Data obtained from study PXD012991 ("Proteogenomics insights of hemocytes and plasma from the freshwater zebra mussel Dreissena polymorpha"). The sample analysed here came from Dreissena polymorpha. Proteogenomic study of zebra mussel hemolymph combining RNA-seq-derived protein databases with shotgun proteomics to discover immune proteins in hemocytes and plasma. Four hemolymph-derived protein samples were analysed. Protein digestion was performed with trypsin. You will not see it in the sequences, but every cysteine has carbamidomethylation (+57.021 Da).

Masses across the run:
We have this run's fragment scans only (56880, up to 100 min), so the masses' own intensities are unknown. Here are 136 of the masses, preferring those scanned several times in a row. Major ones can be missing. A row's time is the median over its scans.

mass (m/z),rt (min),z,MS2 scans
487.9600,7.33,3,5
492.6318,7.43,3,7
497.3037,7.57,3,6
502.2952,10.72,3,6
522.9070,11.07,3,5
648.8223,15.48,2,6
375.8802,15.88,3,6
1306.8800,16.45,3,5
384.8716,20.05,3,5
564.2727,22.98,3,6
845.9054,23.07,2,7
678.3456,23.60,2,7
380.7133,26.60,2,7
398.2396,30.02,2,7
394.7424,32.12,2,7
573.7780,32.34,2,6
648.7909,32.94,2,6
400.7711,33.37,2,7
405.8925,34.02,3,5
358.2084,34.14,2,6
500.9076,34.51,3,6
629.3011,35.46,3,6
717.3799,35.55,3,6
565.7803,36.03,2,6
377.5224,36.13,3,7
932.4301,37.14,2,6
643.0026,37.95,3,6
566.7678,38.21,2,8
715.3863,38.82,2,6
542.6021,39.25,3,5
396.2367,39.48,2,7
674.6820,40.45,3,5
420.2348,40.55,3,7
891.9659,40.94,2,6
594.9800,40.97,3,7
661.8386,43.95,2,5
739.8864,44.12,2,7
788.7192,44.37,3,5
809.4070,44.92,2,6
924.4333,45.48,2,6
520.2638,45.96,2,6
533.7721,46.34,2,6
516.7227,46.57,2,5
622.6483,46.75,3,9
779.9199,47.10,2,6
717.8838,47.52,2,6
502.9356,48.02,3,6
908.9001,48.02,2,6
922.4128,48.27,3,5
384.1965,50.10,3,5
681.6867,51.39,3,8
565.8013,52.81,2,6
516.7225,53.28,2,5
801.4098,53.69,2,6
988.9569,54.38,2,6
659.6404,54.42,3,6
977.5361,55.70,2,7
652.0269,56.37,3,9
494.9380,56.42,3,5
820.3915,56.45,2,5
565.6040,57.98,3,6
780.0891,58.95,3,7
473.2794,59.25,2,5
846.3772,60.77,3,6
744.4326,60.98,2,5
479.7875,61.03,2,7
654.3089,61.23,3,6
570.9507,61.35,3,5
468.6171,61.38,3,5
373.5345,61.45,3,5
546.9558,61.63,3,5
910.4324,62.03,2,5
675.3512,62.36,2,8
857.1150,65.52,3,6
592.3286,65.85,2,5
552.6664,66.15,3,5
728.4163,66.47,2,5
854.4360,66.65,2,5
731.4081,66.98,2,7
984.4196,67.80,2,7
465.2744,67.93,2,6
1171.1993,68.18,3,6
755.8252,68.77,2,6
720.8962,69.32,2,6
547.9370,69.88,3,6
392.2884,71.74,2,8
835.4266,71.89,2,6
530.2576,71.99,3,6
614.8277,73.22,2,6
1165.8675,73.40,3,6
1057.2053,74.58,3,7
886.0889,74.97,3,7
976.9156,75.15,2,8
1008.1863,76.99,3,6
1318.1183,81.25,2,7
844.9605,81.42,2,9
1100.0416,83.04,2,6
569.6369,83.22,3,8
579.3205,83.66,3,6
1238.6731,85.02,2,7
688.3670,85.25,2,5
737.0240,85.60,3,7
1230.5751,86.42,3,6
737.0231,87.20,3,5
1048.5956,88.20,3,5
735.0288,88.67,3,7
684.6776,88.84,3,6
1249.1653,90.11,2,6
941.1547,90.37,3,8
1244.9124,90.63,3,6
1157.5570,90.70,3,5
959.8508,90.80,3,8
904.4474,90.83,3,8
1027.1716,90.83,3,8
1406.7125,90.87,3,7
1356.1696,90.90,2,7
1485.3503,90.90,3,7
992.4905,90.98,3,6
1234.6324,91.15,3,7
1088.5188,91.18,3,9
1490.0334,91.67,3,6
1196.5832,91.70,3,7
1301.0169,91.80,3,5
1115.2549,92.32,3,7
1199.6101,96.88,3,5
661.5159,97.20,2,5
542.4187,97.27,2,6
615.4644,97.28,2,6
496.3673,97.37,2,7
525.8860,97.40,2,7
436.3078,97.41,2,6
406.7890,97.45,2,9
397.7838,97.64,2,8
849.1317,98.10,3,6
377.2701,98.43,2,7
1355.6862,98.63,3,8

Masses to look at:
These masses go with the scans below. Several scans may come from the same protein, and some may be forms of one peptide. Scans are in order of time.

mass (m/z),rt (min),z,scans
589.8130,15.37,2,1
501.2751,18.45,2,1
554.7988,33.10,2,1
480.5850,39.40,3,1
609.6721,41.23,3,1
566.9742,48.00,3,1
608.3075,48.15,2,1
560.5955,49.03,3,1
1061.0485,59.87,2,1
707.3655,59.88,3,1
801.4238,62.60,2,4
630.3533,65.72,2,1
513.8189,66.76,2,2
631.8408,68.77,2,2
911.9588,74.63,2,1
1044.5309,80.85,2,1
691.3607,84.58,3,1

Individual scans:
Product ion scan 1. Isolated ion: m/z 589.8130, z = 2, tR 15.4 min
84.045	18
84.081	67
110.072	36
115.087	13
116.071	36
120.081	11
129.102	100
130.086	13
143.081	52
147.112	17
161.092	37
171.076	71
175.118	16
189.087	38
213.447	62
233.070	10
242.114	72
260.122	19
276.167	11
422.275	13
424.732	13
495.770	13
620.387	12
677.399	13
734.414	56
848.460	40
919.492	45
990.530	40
Leading candidate: STAANGGPTFKK (prob. 99%)
Source protein: Myosin ID (DPMN_061933, A0A9D4HHM2)
Peaks accounted for: immonium K-NH3 = 84.081, internal AA-CO = 115.087, immonium F = 120.081, y1-H2O+ = 129.102, y1-NH3+ = 130.086, internal AA = 143.081, y1+ = 147.112, a2+ = 161.092, b2-H2O+ = 171.076, b2+ = 189.087, b3-H2O+ = 242.114, b3+ = 260.122, internal FK = 276.167, y3+ = 422.275, y8++ = 424.732, y10++ = 495.770, y6+ = 677.399, y7+ = 734.414, y8+ = 848.460, y9+ = 919.492, y10+ = 990.530

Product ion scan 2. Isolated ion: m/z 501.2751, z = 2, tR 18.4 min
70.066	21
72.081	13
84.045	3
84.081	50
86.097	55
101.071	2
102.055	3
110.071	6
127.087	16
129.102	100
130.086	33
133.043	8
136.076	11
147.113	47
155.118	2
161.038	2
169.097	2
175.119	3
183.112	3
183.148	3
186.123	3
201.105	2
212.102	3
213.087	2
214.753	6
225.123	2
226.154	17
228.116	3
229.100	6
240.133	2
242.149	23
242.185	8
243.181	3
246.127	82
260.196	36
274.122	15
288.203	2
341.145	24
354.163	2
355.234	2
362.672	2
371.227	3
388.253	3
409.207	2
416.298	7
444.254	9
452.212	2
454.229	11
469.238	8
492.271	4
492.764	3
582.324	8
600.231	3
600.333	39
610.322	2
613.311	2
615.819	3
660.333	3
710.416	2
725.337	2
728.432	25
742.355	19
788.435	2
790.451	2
Leading candidate: CIKPNEIK (prob. 99%)
Source protein: Myosin ID (DPMN_061933, A0A9D4HHM2)
Peaks accounted for: immonium P = 70.066, immonium E-H2O = 84.045, immonium K-NH3 = 84.081, immonium L/I = 86.097, immonium E = 102.055, y1-H2O+ = 129.102, y1-NH3+ = 130.086, a1+ = 133.043, y1+ = 147.113, internal PN = 212.102, internal KP = 226.154, y2-H2O+ = 242.185, a2+ = 246.127, y2+ = 260.196, b2+ = 274.122, internal PNE = 341.145, b6-H2O++ = 362.672, y3-H2O+ = 371.227, internal PNEI = 454.229, internal KPNE = 469.238, p-H2O++ = 492.271, p-NH3++ = 492.764, y5-H2O+ = 582.324, y5+ = 600.333, b5+ = 613.311, y6-H2O+ = 710.416, y6+ = 728.432, b6+ = 742.355

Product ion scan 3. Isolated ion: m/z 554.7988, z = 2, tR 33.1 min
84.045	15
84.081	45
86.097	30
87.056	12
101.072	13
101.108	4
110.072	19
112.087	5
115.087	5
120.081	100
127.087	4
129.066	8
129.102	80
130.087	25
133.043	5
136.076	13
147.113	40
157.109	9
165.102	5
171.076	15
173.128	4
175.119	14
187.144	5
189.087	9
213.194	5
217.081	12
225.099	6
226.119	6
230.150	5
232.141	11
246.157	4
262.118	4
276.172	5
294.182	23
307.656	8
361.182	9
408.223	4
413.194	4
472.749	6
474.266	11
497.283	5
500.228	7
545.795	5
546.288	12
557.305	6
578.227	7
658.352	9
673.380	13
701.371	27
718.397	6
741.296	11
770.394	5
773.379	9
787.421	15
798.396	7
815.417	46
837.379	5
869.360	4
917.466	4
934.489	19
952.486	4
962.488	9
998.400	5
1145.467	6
Leading candidate: RPATAGFNFK (prob. 99%)
Source protein: Myosin ID (DPMN_061933, A0A9D4HHM2)
Peaks accounted for: immonium K-NH3 = 84.081, immonium N = 87.056, immonium K = 101.108, immonium R-NH3 = 112.087, immonium F = 120.081, y1-H2O+ = 129.102, y1-NH3+ = 130.087, y1+ = 147.113, y2-H2O+ = 276.172, y2+ = 294.182, y3+ = 408.223, b5+ = 497.283, p-H2O++ = 545.795, p-NH3++ = 546.288, a7+ = 673.380, b7+ = 701.371, a8+ = 787.421, b8-NH3+ = 798.396, b8+ = 815.417, y9-H2O+ = 934.489, y9+ = 952.486, b9+ = 962.488

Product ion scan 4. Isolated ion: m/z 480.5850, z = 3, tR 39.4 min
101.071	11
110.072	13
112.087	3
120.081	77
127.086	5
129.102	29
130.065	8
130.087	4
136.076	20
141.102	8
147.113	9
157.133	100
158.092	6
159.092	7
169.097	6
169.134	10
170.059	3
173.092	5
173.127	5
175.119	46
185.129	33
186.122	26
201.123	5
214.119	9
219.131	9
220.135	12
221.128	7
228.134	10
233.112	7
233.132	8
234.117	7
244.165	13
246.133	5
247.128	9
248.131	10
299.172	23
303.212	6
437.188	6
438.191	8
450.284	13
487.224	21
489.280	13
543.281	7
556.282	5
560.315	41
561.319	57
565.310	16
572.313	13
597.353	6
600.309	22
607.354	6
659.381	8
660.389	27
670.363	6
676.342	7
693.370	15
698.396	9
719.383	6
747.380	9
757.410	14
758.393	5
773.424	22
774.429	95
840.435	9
Leading candidate: NRDTLFQDFKR (prob. 99%)
Source protein: Myosin ID (DPMN_061933, A0A9D4HHM2)
Peaks accounted for: immonium Q = 101.071, immonium R-NH3 = 112.087, immonium F = 120.081, y1-NH3+ = 158.092, y1+ = 175.119, y2+ = 303.212, y3+ = 450.284, b4+ = 487.224, y4+ = 565.310, a5+ = 572.313, b5+ = 600.309, y5-NH3+ = 676.342, y5+ = 693.370, a6+ = 719.383, b6+ = 747.380, y6+ = 840.435
Likely co-fragmented peptide: AINVANSLR, charge 2, m/z 479.28; its peaks: b2+ = 185.129, b3+ = 299.172, y4+ = 489.280, y5+ = 560.315, y6+ = 659.381, y7+ = 773.424

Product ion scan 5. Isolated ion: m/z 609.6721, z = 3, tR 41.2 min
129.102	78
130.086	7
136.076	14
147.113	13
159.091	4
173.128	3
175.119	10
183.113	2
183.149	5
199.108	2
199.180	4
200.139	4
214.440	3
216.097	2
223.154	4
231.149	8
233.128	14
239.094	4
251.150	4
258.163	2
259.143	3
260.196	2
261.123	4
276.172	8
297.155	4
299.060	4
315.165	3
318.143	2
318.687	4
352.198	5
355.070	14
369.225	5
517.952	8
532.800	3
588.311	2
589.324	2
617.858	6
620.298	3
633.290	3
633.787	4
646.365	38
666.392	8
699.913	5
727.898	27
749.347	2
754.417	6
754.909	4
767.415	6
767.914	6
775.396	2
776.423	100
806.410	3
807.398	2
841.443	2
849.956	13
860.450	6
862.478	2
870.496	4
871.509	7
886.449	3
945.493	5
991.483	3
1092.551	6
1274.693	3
Leading candidate: KFPYGGLNAGRPVTPPR (prob. 99%)
Source protein: Serine/threonine-protein phosphatase (DPMN_009335, A0A9D4N0A9)
Peaks accounted for: immonium Y = 136.076, y1+ = 175.119, internal TP = 199.108, internal PY-CO = 233.128, b2-H2O+ = 258.163, b2-NH3+ = 259.143, internal PY = 261.123, b2+ = 276.172, b5++ = 297.155, internal PYG = 318.143, y3-NH3+ = 352.198, y3+ = 369.225, y15+++ = 517.952, y10++ = 532.800, y12++ = 617.858, y13++ = 646.365, y6+ = 666.392, y14++ = 727.898, y15-H2O++ = 767.415, y15-NH3++ = 767.914, y15++ = 776.423, y16-NH3++ = 841.443, y16++ = 849.956, y13-NH3+ = 1274.693

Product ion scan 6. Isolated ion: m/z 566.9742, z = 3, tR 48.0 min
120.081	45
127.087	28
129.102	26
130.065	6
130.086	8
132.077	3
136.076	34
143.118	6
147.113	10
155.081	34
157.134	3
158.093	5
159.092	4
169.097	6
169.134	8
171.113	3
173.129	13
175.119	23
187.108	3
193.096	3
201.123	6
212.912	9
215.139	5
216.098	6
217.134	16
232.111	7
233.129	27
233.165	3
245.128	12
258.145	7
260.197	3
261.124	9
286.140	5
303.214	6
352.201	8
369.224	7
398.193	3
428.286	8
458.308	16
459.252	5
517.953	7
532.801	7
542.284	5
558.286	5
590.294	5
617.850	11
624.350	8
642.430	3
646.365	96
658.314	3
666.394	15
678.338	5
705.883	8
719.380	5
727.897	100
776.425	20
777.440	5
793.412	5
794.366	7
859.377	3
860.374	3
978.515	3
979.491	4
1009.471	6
Compared with scan 5, the neutral mass is about 128.09 Da lighter. Recurring here: that scan's y3+, y6+, y10++, y12++, y13++, y14++, y15++ and y15+++.
Leading candidate: FPYGGLNAGRPVTPPR (prob. 99%)
Source protein: Serine/threonine-protein phosphatase (DPMN_009335, A0A9D4N0A9)
Peaks accounted for: immonium F = 120.081, immonium Y = 136.076, internal GL-CO = 143.118, y1-NH3+ = 158.093, internal GL = 171.113, internal VT-CO = 173.129, y1+ = 175.119, internal VT = 201.123, a2+ = 217.134, internal PY-CO = 233.129, b2+ = 245.128, internal PY = 261.124, y3-NH3+ = 352.201, y3+ = 369.224, y15+++ = 517.953, y10++ = 532.801, y12++ = 617.850, y13++ = 646.365, y6+ = 666.394, y14-NH3++ = 719.380, y14++ = 727.897, y15++ = 776.425

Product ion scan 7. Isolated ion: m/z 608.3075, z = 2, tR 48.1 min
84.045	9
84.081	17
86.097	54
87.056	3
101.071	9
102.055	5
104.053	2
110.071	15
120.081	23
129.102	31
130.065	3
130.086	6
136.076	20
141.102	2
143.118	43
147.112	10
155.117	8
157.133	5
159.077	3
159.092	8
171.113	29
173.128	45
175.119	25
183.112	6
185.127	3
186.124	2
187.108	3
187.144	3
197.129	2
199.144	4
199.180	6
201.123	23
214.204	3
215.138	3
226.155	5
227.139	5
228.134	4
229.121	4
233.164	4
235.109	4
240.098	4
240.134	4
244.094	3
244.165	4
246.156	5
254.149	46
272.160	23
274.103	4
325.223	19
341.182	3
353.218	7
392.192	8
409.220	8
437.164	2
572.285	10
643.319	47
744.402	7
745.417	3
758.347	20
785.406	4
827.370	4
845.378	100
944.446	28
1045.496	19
Leading candidate: GLTVSDAYYAR (prob. 90%)
Source protein: Myosin ID (DPMN_061933, A0A9D4HHM2)
Peaks accounted for: immonium L/I = 86.097, immonium Y = 136.076, a2+ = 143.118, b2+ = 171.113, internal TV-CO = 173.128, y1+ = 175.119, internal TV-H2O = 183.112, internal VS = 187.108, internal LT-CO = 187.144, internal LT-H2O = 197.129, internal TV = 201.123, internal LT = 215.138, internal AY = 235.109, a3+ = 244.165, y2+ = 246.156, b3-H2O+ = 254.149, b3+ = 272.160, internal SDA = 274.103, b4-H2O+ = 353.218, y3-NH3+ = 392.192, y3+ = 409.220, internal SDAY = 437.164, y4+ = 572.285, y5+ = 643.319, y6+ = 758.347, y7-H2O+ = 827.370, y7+ = 845.378, y8+ = 944.446, y9+ = 1045.496

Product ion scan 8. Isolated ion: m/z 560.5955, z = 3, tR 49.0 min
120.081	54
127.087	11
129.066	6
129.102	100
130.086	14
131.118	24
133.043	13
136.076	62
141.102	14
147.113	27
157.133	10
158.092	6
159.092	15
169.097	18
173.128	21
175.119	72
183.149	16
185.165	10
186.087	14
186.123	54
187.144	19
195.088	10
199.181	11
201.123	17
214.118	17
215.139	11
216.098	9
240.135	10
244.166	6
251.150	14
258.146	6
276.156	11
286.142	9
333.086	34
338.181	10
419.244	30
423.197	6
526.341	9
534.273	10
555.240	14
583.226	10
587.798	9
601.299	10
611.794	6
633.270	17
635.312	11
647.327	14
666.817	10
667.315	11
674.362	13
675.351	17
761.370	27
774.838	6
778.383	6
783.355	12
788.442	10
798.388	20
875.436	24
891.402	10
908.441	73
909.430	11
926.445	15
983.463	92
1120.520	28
Leading candidate: ICGDIHGQYTDLMR via the M+1 peak (prob. 99%)
Source protein: a variant or close relative of Serine/threonine-protein phosphatase (DPMN_009335, A0A9D4N0A9)
Peaks accounted for: immonium C(cam) = 133.043, immonium Y = 136.076, y1-NH3+ = 158.092, y1+ = 175.119, internal GDI = 286.142, internal CGD = 333.086, y3+ = 419.244, internal GDIH = 423.197, y4+ = 534.273, y5+ = 635.312, y13-NH3++ = 774.838, y13++ = 783.355, y6+ = 798.388, y7-H2O+ = 908.441, y7-NH3+ = 909.430, y7+ = 926.445, y8+ = 983.463, y9+ = 1120.520

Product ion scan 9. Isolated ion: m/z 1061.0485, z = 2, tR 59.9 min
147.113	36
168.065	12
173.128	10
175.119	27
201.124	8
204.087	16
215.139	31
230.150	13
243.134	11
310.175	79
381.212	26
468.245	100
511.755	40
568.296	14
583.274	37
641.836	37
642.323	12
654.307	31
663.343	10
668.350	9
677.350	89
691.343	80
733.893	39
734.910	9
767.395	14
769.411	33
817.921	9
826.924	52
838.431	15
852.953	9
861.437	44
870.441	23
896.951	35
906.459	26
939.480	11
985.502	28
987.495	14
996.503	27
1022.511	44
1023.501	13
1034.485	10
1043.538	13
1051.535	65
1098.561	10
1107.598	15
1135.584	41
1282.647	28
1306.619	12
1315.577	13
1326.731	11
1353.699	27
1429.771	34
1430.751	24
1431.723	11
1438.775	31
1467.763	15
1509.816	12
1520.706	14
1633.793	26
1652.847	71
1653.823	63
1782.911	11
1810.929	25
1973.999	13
Leading candidate: EIYERPPHIFALADSAYK via the M+1 peak (prob. 98%)
Source protein: Myosin ID (DPMN_061933, A0A9D4HHM2)
Peaks accounted for: y1+ = 147.113, a2+ = 215.139, b2+ = 243.134, y2+ = 310.175, y3+ = 381.212, y4+ = 468.245, b9++ = 568.296, y5+ = 583.274, b10++ = 641.836, y6+ = 654.307, a5+ = 663.343, b11-H2O++ = 668.350, b11++ = 677.350, b5+ = 691.343, b12++ = 733.893, y7+ = 767.395, b13++ = 769.411, b14-H2O++ = 817.921, b14++ = 826.924, y8+ = 838.431, b15-H2O++ = 861.437, b15++ = 870.441, b16-H2O++ = 896.951, y16++ = 939.480, y9+ = 985.502, b17++ = 987.495, b8+ = 1022.511, p-H2O++ = 1051.535, a9+ = 1107.598, b9+ = 1135.584, b10+ = 1282.647, b11+ = 1353.699, y13+ = 1429.771, b14+ = 1652.847, a16+ = 1782.911, b16+ = 1810.929, b17+ = 1973.999

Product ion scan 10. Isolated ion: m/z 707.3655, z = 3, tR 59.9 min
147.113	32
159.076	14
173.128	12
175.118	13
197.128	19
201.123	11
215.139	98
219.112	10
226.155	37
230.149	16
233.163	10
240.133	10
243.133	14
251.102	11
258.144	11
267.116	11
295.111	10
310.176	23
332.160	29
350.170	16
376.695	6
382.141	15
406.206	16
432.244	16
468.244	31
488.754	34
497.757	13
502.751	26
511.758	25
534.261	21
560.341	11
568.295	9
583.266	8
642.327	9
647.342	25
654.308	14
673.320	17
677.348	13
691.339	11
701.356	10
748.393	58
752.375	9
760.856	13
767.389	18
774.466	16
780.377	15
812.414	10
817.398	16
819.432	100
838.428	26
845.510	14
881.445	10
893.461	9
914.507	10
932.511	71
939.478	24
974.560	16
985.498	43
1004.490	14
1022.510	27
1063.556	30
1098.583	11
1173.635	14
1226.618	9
Leading candidate: EIYERPPHIFALADSAYK (prob. 99%)
Source protein: Myosin ID (DPMN_061933, A0A9D4HHM2)
Peaks accounted for: y1+ = 147.113, a2+ = 215.139, b2+ = 243.133, y2+ = 310.176, y4+ = 468.244, b8-H2O++ = 502.751, b8++ = 511.758, b9++ = 568.295, y5+ = 583.266, y6+ = 654.308, b11++ = 677.348, b5+ = 691.339, p-H2O+++ = 701.356, y7+ = 767.389, y8+ = 838.428, y16++ = 939.478, y9+ = 985.498, b8-H2O+ = 1004.490, b8+ = 1022.510, y10+ = 1098.583

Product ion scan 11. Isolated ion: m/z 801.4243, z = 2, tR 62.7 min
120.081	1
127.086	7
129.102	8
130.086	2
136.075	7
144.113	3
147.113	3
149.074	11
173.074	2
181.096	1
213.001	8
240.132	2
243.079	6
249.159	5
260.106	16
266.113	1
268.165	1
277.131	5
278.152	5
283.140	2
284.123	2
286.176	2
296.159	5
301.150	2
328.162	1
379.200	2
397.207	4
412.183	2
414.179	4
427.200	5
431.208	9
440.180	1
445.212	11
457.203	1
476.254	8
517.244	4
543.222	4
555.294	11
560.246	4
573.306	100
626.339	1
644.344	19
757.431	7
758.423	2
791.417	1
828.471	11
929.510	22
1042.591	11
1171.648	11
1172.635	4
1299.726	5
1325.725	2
Leading candidate: not identified

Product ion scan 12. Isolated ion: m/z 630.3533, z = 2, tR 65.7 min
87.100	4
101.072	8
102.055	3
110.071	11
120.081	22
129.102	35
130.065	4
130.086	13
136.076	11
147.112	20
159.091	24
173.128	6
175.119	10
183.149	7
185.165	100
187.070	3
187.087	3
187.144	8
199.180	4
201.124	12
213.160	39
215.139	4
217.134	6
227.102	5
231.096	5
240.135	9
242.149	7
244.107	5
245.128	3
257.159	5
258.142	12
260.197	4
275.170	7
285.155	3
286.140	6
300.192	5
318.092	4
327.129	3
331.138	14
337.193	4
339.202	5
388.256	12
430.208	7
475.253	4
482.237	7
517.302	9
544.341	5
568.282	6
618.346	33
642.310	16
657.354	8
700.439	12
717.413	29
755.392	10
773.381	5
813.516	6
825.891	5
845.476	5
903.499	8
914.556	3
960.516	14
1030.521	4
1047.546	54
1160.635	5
Leading candidate: VLSGWVTELQK (prob. 99%)
Source protein: Myosin ID (DPMN_061933, A0A9D4HHM2)
Peaks accounted for: immonium Q = 101.072, immonium E = 102.055, y1-H2O+ = 129.102, y1-NH3+ = 130.086, y1+ = 147.112, immonium W = 159.091, internal LS-CO = 173.128, a2+ = 185.165, internal LS = 201.124, b2+ = 213.160, internal TE = 231.096, internal LQ = 242.149, internal GW = 244.107, y2-H2O+ = 257.159, y2-NH3+ = 258.142, y2+ = 275.170, b3+ = 300.192, internal SGW = 331.138, b4-H2O+ = 339.202, y3+ = 388.256, internal SGWV = 430.208, y4+ = 517.302, y5+ = 618.346, y6+ = 717.413, y7+ = 903.499, y8+ = 960.516, y9-NH3+ = 1030.521, y9+ = 1047.546, y10+ = 1160.635

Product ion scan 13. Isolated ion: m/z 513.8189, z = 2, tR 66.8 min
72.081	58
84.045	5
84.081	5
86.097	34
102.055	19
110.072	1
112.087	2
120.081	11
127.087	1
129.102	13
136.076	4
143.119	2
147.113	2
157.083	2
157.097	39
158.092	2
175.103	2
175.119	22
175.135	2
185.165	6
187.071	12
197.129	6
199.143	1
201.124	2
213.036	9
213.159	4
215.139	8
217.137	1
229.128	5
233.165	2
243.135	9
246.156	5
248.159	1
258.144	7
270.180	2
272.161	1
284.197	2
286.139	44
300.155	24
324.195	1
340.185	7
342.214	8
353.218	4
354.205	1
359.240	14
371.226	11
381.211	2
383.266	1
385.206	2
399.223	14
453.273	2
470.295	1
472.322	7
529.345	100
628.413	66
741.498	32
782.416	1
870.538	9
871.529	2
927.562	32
Leading candidate: VGELVGILAR (prob. 99%)
Source protein: Myosin ID (DPMN_061933, A0A9D4HHM2)
Peaks accounted for: immonium V = 72.081, immonium E-H2O = 84.045, immonium L/I = 86.097, immonium E = 102.055, immonium R-NH3 = 112.087, a2+ = 129.102, b2+ = 157.097, y1-NH3+ = 158.092, y1+ = 175.119, internal LV-CO = 185.165, internal GE = 187.071, internal LV = 213.159, internal EL-CO = 215.139, y2-NH3+ = 229.128, internal EL = 243.135, y2+ = 246.156, a3+ = 258.144, internal LVG = 270.180, internal GIL = 284.197, b3+ = 286.139, internal GEL = 300.155, y3-NH3+ = 342.214, y3+ = 359.240, a4+ = 371.226, b4-H2O+ = 381.211, internal LVGI = 383.266, b4+ = 399.223, y4+ = 472.322, y5+ = 529.345, y6+ = 628.413, y7+ = 741.498, y8+ = 870.538, y9+ = 927.562

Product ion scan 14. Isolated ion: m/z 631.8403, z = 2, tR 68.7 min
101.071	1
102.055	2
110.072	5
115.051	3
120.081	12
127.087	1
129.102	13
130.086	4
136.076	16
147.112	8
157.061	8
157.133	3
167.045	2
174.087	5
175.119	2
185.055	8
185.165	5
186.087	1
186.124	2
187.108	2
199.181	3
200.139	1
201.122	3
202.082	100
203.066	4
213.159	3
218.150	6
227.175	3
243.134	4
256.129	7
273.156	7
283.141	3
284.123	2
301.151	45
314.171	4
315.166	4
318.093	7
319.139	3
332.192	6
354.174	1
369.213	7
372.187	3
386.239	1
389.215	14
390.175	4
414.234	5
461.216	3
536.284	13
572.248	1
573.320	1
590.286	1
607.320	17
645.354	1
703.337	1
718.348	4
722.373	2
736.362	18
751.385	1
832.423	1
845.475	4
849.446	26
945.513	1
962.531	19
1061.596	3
Leading candidate: SNVILEAFGNAK (prob. 99%)
Source protein: Myosin ID (DPMN_061933, A0A9D4HHM2)
Peaks accounted for: immonium E = 102.055, immonium F = 120.081, y1-H2O+ = 129.102, y1-NH3+ = 130.086, y1+ = 147.112, a2+ = 174.087, b2-NH3+ = 185.055, internal VI-CO = 185.165, internal NA = 186.087, internal IL-CO = 199.181, y2-H2O+ = 200.139, y2-NH3+ = 201.122, b2+ = 202.082, internal VI = 213.159, y2+ = 218.150, internal IL = 227.175, internal LE = 243.134, a3+ = 273.156, b3-H2O+ = 283.141, b3-NH3+ = 284.123, b3+ = 301.151, internal LEA = 314.171, y3-NH3+ = 315.166, internal FGN = 319.139, y3+ = 332.192, y4-NH3+ = 372.187, a4+ = 386.239, y4+ = 389.215, internal AFGN = 390.175, b4+ = 414.234, y5+ = 536.284, y6+ = 607.320, y7-H2O+ = 718.348, y7+ = 736.362, y8-NH3+ = 832.423, y8+ = 849.446, y9+ = 962.531, y10+ = 1061.596

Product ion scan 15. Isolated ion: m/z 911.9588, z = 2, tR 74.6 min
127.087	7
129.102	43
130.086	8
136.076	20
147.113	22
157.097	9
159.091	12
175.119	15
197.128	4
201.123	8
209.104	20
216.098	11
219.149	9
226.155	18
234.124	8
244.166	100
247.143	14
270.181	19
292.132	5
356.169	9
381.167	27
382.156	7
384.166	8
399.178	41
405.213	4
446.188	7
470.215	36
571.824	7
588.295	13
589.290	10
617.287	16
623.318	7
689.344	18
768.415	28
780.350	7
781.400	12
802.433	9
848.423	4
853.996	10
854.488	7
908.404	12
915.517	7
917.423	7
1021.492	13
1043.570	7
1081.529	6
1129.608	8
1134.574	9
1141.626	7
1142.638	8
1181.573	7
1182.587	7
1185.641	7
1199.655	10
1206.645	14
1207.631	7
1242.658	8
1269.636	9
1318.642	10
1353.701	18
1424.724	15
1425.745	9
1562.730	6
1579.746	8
Leading candidate: NFHAFYQLITGATDPK (prob. 99%)
Source protein: Myosin ID (DPMN_061933, A0A9D4HHM2)
Peaks accounted for: y1-H2O+ = 129.102, y1-NH3+ = 130.086, immonium Y = 136.076, y1+ = 147.113, internal HA = 209.104, y2-H2O+ = 226.155, a2+ = 234.124, y2+ = 244.166, internal YQ = 292.132, internal FHA = 356.169, b3-H2O+ = 381.167, b3-NH3+ = 382.156, b3+ = 399.178, internal YQL = 405.213, b4+ = 470.215, y6+ = 588.295, a5+ = 589.290, b5+ = 617.287, y7+ = 689.344, b6+ = 780.350, y14++ = 781.400, y8+ = 802.433, b7+ = 908.404, y9+ = 915.517, b8+ = 1021.492, y10+ = 1043.570, b9+ = 1134.574, y11+ = 1206.645, y12+ = 1353.701, y13+ = 1424.724, b14-NH3+ = 1562.730, b14+ = 1579.746

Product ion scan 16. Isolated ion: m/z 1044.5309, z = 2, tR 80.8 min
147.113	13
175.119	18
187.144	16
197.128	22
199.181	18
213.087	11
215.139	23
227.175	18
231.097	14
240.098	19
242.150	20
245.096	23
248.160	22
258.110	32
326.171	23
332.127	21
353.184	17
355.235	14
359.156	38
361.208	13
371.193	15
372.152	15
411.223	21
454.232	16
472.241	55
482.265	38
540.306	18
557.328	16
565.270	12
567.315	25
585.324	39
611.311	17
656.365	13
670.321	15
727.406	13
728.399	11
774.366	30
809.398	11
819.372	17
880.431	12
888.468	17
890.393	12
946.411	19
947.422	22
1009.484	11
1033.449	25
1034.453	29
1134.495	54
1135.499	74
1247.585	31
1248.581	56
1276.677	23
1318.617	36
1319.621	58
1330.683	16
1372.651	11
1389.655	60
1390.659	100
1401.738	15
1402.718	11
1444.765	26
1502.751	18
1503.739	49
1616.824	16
Leading candidate: LTEQLIAAITSGDYEAYTK via the M+1 peak (prob. 90%)
Source protein: Calcium/calmodulin-dependent protein kinase II association-domain domain-containing protein (DPMN_037043, A0A9D4MBW7)
Peaks accounted for: y1+ = 147.113, a2+ = 187.144, b2-H2O+ = 197.128, b2+ = 215.139, y2+ = 248.160, b3-H2O+ = 326.171, internal EQL-H2O = 353.184, internal QLI = 355.235, internal TEQ = 359.156, internal EQL = 371.193, y3+ = 411.223, b4-H2O+ = 454.232, b4+ = 472.241, y4+ = 482.265, a5+ = 557.328, b5-H2O+ = 567.315, b5+ = 585.324, y6+ = 774.366, y8+ = 946.411, y8+ isotope = 947.422, y9+ = 1033.449, y9+ isotope = 1034.453, y10+ = 1134.495, y10+ isotope = 1135.499, y11+ = 1247.585, y11+ isotope = 1248.581, y12+ = 1318.617, y12+ isotope = 1319.621, y13+ = 1389.655, y13+ isotope = 1390.659, y14+ = 1502.751

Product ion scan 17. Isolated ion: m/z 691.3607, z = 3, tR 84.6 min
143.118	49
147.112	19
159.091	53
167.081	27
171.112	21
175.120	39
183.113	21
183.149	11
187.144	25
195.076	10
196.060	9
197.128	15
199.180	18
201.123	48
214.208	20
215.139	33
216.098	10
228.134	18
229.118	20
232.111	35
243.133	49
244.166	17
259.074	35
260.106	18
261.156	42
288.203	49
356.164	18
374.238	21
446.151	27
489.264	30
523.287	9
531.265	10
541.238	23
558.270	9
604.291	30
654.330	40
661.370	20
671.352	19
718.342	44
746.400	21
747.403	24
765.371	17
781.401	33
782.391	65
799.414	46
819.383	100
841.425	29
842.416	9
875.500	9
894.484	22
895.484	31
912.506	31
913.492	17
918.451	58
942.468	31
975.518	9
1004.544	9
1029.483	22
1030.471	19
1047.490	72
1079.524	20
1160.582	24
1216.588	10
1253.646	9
Leading candidate: QMLANLAGLIEVTNDDLNK (prob. 99%)
Source protein: Myosin ID (DPMN_061933, A0A9D4HHM2)
Peaks accounted for: internal GL-CO = 143.118, y1+ = 147.112, internal GL = 171.112, internal VT-H2O = 183.113, internal VT = 201.123, internal IE-CO = 215.139, internal TN = 216.098, internal NL = 228.134, internal EV = 229.118, a2+ = 232.111, internal IE = 243.133, b2+ = 260.106, y2+ = 261.156, b3-NH3+ = 356.164, y3+ = 374.238, internal TNDD = 446.151, y4+ = 489.264, b5-NH3+ = 541.238, b5+ = 558.270, y5+ = 604.291, b6-NH3+ = 654.330, b6+ = 671.352, y6+ = 718.342, b8-H2O+ = 781.401, b8-NH3+ = 782.391, b8+ = 799.414, y7+ = 819.383, b9-H2O+ = 894.484, b9-NH3+ = 895.484, b9+ = 912.506, y8+ = 918.451, y9-H2O+ = 1029.483, y9-NH3+ = 1030.471, y9+ = 1047.490, y10+ = 1160.582

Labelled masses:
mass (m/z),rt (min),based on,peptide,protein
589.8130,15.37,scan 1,STAANGGPTFKK,Myosin ID (A0A9D4HHM2)
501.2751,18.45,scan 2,CIKPNEIK,Myosin ID (A0A9D4HHM2)
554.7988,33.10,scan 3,RPATAGFNFK,Myosin ID (A0A9D4HHM2)
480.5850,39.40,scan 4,NRDTLFQDFKR,Myosin ID (A0A9D4HHM2)
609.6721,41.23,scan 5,KFPYGGLNAGRPVTPPR,Serine/threonine-protein phosphatase (A0A9D4N0A9)
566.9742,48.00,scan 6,FPYGGLNAGRPVTPPR,Serine/threonine-protein phosphatase (A0A9D4N0A9)
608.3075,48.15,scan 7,GLTVSDAYYAR,Myosin ID (A0A9D4HHM2)
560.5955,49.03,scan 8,ICGDIHGQYTDLMR via the M+1 peak,a variant or close relative of Serine/threonine-protein phosphatase (A0A9D4N0A9)
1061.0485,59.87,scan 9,EIYERPPHIFALADSAYK via the M+1 peak,Myosin ID (A0A9D4HHM2)
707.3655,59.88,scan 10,EIYERPPHIFALADSAYK,Myosin ID (A0A9D4HHM2)
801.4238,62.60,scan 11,unknown,-
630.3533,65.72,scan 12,VLSGWVTELQK,Myosin ID (A0A9D4HHM2)
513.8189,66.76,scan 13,VGELVGILAR,Myosin ID (A0A9D4HHM2)
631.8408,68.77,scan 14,SNVILEAFGNAK,Myosin ID (A0A9D4HHM2)
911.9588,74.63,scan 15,NFHAFYQLITGATDPK,Myosin ID (A0A9D4HHM2)
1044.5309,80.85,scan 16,LTEQLIAAITSGDYEAYTK via the M+1 peak,Calcium/calmodulin-dependent protein kinase II association-domain domain-containing protein (A0A9D4MBW7)
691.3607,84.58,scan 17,QMLANLAGLIEVTNDDLNK,Myosin ID (A0A9D4HHM2)

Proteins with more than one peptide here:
- Scans 1, 2, 3, 4, 7, 9, 10, 12, 13, 14, 15 and 17: 11 peptides of Myosin ID (DPMN_061933, A0A9D4HHM2). These scans cover residues 72-89, 143-154, 202-217, 301-319, 336-346, 529-539, 566-575, 595-602, 773-783, 945-954 and 987-998 of its 1010 residues.
- Scans 5, 6 and 8: 3 peptides of Serine/threonine-protein phosphatase (DPMN_009335, A0A9D4N0A9) or of its close relatives.